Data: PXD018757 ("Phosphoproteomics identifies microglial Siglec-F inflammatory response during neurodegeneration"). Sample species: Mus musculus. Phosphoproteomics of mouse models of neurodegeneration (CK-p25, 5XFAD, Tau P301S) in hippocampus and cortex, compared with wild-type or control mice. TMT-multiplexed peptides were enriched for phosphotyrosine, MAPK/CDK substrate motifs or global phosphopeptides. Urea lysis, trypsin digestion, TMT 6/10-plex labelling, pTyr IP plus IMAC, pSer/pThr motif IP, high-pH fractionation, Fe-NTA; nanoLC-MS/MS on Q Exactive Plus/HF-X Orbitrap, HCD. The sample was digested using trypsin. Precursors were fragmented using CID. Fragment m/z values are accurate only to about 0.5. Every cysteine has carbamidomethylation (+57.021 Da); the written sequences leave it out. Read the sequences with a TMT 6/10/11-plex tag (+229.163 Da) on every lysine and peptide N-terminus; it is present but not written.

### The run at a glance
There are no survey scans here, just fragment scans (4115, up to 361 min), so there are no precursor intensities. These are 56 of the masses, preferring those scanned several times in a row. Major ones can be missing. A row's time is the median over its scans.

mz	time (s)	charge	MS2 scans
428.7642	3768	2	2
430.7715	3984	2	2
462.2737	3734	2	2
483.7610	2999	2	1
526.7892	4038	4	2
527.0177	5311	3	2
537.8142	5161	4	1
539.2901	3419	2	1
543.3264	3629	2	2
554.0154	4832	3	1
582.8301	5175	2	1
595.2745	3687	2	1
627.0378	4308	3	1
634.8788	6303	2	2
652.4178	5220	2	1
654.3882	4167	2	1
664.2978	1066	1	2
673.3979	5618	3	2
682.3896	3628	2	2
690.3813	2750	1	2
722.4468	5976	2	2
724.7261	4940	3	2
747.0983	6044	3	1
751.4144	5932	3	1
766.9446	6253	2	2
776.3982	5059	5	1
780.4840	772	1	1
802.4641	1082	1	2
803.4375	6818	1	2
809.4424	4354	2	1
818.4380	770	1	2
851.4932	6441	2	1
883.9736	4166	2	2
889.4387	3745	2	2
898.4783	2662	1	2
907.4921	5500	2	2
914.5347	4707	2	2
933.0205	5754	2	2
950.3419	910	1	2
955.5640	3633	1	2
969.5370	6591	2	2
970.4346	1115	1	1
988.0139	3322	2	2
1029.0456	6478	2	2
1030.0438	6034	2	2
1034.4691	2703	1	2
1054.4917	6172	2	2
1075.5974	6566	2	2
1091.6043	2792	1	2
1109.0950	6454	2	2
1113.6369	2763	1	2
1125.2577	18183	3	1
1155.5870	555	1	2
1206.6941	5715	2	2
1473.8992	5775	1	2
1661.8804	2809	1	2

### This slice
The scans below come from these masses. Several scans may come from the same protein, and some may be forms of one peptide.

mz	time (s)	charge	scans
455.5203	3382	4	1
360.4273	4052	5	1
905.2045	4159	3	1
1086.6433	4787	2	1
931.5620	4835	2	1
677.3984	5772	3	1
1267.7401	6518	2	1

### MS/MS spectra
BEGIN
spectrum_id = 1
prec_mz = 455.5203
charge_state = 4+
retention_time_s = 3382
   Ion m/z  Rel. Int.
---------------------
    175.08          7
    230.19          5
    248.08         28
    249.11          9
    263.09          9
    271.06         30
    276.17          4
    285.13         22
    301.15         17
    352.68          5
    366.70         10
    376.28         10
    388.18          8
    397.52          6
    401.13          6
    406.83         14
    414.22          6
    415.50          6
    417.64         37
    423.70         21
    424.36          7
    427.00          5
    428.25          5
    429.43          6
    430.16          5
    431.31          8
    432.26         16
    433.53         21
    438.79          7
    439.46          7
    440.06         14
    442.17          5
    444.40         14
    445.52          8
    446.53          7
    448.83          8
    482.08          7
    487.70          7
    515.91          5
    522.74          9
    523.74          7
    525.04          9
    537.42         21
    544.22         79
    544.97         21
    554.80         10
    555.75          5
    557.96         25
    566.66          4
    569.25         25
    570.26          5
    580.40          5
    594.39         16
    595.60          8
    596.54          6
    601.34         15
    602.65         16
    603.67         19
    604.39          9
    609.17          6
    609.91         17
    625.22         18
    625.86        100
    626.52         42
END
Fragment matches: [(544.22, "b3 or b6^2"), (609.91, "y6^2"), (301.15, "b1"), (601.34, "b4"), (376.28, "y1"), (431.31, "y5^2")]
Peptide: AWGGKEENLK
Confidence: 75%
Other contenders: none

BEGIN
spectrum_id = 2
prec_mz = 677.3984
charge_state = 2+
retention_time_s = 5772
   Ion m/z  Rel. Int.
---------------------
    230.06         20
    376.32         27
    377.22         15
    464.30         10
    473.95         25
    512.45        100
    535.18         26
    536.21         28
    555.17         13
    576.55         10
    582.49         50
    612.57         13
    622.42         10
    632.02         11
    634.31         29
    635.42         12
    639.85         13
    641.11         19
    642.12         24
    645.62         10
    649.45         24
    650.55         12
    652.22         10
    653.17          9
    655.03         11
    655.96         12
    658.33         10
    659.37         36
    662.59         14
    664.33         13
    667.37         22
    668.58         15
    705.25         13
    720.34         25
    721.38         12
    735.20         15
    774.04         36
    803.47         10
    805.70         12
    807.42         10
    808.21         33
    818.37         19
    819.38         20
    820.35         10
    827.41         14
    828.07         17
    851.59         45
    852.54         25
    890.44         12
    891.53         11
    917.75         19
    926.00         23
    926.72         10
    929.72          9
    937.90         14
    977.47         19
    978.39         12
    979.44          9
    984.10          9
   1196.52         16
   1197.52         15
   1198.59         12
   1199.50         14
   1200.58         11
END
Fragment matches: [(634.31, "b4"), (536.21, "y2"), (376.32, "y1"), (535.18, "b3"), (720.34, "y4"), (649.45, "y3"), (819.38, "y5"), (818.37, "b6"), (977.47, "y7"), (705.25, "b5"), (721.38, "y4 M+1"), (650.55, "y3 M+1"), (635.42, "b4 M+1"), (890.44, "y6"), (464.30, "b2"), (820.35, "y5 M+1")]
Peptide: FSAVALCK
Confidence: 99%
Other contenders: none

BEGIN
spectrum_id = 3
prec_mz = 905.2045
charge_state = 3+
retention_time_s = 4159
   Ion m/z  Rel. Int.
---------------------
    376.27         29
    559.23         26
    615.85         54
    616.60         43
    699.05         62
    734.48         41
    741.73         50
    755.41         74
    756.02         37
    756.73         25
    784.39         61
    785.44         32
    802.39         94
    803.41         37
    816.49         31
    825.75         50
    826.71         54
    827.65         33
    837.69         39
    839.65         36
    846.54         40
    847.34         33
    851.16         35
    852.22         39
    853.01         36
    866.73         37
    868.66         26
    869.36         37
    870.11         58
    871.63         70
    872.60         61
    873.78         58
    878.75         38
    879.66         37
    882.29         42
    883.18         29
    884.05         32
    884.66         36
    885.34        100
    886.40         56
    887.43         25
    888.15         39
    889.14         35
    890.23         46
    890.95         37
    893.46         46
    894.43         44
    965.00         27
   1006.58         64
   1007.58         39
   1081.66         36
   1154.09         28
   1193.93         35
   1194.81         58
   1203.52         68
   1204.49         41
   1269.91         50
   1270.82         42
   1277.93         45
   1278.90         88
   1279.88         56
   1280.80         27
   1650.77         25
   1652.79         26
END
Fragment matches: [(1203.52, "y11"), (699.05, "b8^2"), (784.39, "y7"), (1269.91, "b19^2"), (1204.49, "y11 M+1"), (837.69, "y13^2"), (839.65, "b11^2"), (785.44, "y7 M+1"), (965.00, "b13^2")]
Peptide: QVRPVTEKLPANHPLLTGQR selected as M+1
Confidence: 65%
Other contenders: none

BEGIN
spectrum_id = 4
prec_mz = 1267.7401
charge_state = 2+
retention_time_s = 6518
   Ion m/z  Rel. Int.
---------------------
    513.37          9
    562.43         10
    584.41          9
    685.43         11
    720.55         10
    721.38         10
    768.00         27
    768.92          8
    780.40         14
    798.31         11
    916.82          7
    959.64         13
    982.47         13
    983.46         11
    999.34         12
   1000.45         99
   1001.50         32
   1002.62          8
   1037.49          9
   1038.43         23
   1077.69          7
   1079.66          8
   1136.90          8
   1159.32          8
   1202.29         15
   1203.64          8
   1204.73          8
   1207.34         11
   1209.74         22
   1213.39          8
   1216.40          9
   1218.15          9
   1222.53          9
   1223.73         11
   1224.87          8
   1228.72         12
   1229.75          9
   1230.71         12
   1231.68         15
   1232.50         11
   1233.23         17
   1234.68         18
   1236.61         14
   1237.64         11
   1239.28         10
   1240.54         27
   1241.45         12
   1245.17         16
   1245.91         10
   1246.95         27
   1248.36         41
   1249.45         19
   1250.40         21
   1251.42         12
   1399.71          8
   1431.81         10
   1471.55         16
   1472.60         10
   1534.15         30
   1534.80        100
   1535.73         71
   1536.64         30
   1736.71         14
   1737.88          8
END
Fragment matches: [(1534.80, "y8"), (1000.45, "b8"), (1535.73, "y8 M+1"), (1001.50, "b8 M+1"), (768.00, "y8^2"), (1736.71, "y10"), (780.40, "b6-H2O"), (982.47, "b8-H2O"), (798.31, "b6"), (685.43, "b5"), (562.43, "y2"), (584.41, "b4"), (513.37, "b3"), (1079.66, "b9-H2O"), (1737.88, "y10 M+1")]
Peptide: IVAATLSDPELFKEWK
Confidence: 90%
Other contenders: none

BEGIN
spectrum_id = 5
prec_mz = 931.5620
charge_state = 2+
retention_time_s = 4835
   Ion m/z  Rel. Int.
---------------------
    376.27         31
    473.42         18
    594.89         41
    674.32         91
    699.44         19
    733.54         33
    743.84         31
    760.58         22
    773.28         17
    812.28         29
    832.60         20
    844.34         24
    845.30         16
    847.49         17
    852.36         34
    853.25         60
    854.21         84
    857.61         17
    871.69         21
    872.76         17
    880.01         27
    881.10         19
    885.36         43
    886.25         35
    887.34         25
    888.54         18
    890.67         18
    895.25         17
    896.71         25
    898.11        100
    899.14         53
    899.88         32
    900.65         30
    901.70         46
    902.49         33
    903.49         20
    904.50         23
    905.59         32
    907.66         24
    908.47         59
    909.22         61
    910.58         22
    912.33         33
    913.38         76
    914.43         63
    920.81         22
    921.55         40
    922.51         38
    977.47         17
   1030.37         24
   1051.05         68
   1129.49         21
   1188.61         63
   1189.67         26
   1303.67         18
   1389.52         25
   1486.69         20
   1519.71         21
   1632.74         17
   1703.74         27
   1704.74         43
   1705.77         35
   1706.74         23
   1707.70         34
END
Fragment matches: [(674.32, "b4"), (1188.61, "y6"), (594.89, "y6^2"), (733.54, "y2"), (376.27, "y1"), (1189.67, "y6 M+1"), (1030.37, "b7"), (760.58, "y9^2"), (1129.49, "b8"), (1519.71, "y9"), (1486.69, "b9"), (832.60, "y3"), (1303.67, "y7"), (773.28, "b5")]
Peptide: LSEDVEQVKK
Confidence: 99%
Other contenders: none

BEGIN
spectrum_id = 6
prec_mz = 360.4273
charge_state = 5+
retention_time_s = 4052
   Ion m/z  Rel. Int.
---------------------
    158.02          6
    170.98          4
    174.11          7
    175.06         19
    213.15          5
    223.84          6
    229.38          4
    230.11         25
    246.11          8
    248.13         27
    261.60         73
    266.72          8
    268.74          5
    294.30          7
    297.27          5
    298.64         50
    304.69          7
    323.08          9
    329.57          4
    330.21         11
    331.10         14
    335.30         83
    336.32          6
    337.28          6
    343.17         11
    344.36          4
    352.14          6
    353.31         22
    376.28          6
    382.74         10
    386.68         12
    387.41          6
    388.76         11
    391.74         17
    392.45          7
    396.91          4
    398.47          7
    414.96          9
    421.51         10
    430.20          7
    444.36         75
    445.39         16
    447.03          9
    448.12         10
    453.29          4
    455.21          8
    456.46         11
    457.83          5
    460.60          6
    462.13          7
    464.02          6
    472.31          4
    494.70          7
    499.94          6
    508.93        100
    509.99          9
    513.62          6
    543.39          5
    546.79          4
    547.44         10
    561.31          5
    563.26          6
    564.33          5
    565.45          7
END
Fragment matches: none
Peptide: unidentified

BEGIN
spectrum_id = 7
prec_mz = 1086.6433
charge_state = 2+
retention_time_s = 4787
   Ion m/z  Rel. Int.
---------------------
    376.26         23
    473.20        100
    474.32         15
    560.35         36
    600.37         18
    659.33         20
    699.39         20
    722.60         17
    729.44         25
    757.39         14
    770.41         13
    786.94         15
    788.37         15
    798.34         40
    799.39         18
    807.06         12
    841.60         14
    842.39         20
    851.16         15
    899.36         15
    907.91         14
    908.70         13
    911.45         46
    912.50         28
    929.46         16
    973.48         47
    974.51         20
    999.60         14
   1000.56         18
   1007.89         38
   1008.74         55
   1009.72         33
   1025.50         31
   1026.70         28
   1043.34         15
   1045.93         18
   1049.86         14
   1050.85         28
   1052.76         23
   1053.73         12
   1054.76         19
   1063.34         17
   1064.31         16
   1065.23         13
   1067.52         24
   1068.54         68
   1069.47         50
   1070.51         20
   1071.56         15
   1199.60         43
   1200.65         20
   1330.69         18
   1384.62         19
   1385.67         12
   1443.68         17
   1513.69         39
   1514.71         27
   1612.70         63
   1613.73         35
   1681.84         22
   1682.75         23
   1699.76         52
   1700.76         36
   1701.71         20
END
Fragment matches: [(473.20, "y2"), (1612.70, "b10"), (1699.76, "b11"), (973.48, "y7"), (1199.60, "b6"), (1513.69, "b9"), (1700.76, "b11 M+1"), (560.35, "y3"), (1613.73, "b10 M+1"), (1514.71, "b9 M+1"), (729.44, "b4"), (376.26, "y1"), (1682.75, "b11-H2O M+1"), (1681.84, "b11-H2O"), (842.39, "b5"), (659.33, "y4"), (1200.65, "b6 M+1"), (974.51, "y7 M+1"), (1384.62, "b8"), (600.37, "b3"), (1330.69, "y8"), (1443.68, "y9"), (722.60, "y9^2"), (786.94, "y10^2"), (788.37, "y5"), (474.32, "y2 M+1"), (757.39, "b9^2"), (907.91, "y12^2"), (770.41, "y5-H2O"), (1385.67, "b8 M+1"), (807.06, "b10^2")]
Peptide: QIEELKGQEVSPK
Confidence: 99%
Other contenders: none

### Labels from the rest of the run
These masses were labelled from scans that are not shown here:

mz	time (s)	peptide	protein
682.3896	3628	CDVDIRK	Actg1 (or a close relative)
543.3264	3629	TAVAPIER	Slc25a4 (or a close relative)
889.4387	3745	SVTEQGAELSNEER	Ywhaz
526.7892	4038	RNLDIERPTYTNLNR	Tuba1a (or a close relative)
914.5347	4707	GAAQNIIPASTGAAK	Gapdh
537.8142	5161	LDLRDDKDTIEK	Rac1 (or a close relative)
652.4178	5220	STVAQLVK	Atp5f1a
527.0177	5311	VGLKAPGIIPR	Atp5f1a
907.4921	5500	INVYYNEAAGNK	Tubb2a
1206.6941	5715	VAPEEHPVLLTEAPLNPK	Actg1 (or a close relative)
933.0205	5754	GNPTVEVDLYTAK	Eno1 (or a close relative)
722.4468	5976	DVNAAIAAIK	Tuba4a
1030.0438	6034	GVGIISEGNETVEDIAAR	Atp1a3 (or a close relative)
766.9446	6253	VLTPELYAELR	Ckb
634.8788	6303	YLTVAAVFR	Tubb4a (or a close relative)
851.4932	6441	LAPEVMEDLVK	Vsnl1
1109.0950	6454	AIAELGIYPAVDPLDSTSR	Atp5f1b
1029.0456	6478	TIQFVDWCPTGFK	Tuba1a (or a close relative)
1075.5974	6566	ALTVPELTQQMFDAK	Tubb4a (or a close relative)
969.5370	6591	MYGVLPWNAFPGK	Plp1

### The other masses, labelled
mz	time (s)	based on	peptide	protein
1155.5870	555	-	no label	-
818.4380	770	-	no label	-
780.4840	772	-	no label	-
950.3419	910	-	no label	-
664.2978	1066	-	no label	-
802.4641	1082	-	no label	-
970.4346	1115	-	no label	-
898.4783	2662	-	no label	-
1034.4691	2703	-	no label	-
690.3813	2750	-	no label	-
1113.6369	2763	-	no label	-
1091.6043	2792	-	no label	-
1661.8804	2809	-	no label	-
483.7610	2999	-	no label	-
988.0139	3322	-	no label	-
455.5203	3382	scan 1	AWGGKEENLK (uncertain)	a variant or close relative of Aldoa, if the peptide is right
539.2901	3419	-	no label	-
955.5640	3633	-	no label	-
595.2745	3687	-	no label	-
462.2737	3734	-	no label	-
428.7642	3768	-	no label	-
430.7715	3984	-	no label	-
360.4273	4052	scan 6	no label	-
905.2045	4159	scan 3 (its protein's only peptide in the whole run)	QVRPVTEKLPANHPLLTGQR selected as M+1 (uncertain)	Atp6v1a, if the peptide is right (rests on one peptide)
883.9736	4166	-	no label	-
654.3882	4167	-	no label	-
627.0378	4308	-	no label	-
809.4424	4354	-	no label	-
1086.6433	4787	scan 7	QIEELKGQEVSPK	Uchl1
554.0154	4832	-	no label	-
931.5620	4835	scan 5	LSEDVEQVKK	Stx1b
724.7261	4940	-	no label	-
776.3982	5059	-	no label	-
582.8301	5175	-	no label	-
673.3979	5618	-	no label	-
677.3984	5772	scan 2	FSAVALCK	Uchl1
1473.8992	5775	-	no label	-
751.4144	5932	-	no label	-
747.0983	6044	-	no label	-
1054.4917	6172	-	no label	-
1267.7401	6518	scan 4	IVAATLSDPELFKEWK	Got1
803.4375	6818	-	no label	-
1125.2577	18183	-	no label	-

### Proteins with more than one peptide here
- Scans 2 and 7: 2 peptides of Ubiquitin carboxyl-terminal hydrolase isozyme L1 (Uchl1, Q9R0P9). These scans cover residues 66-78 and 214-221 of its 223 residues.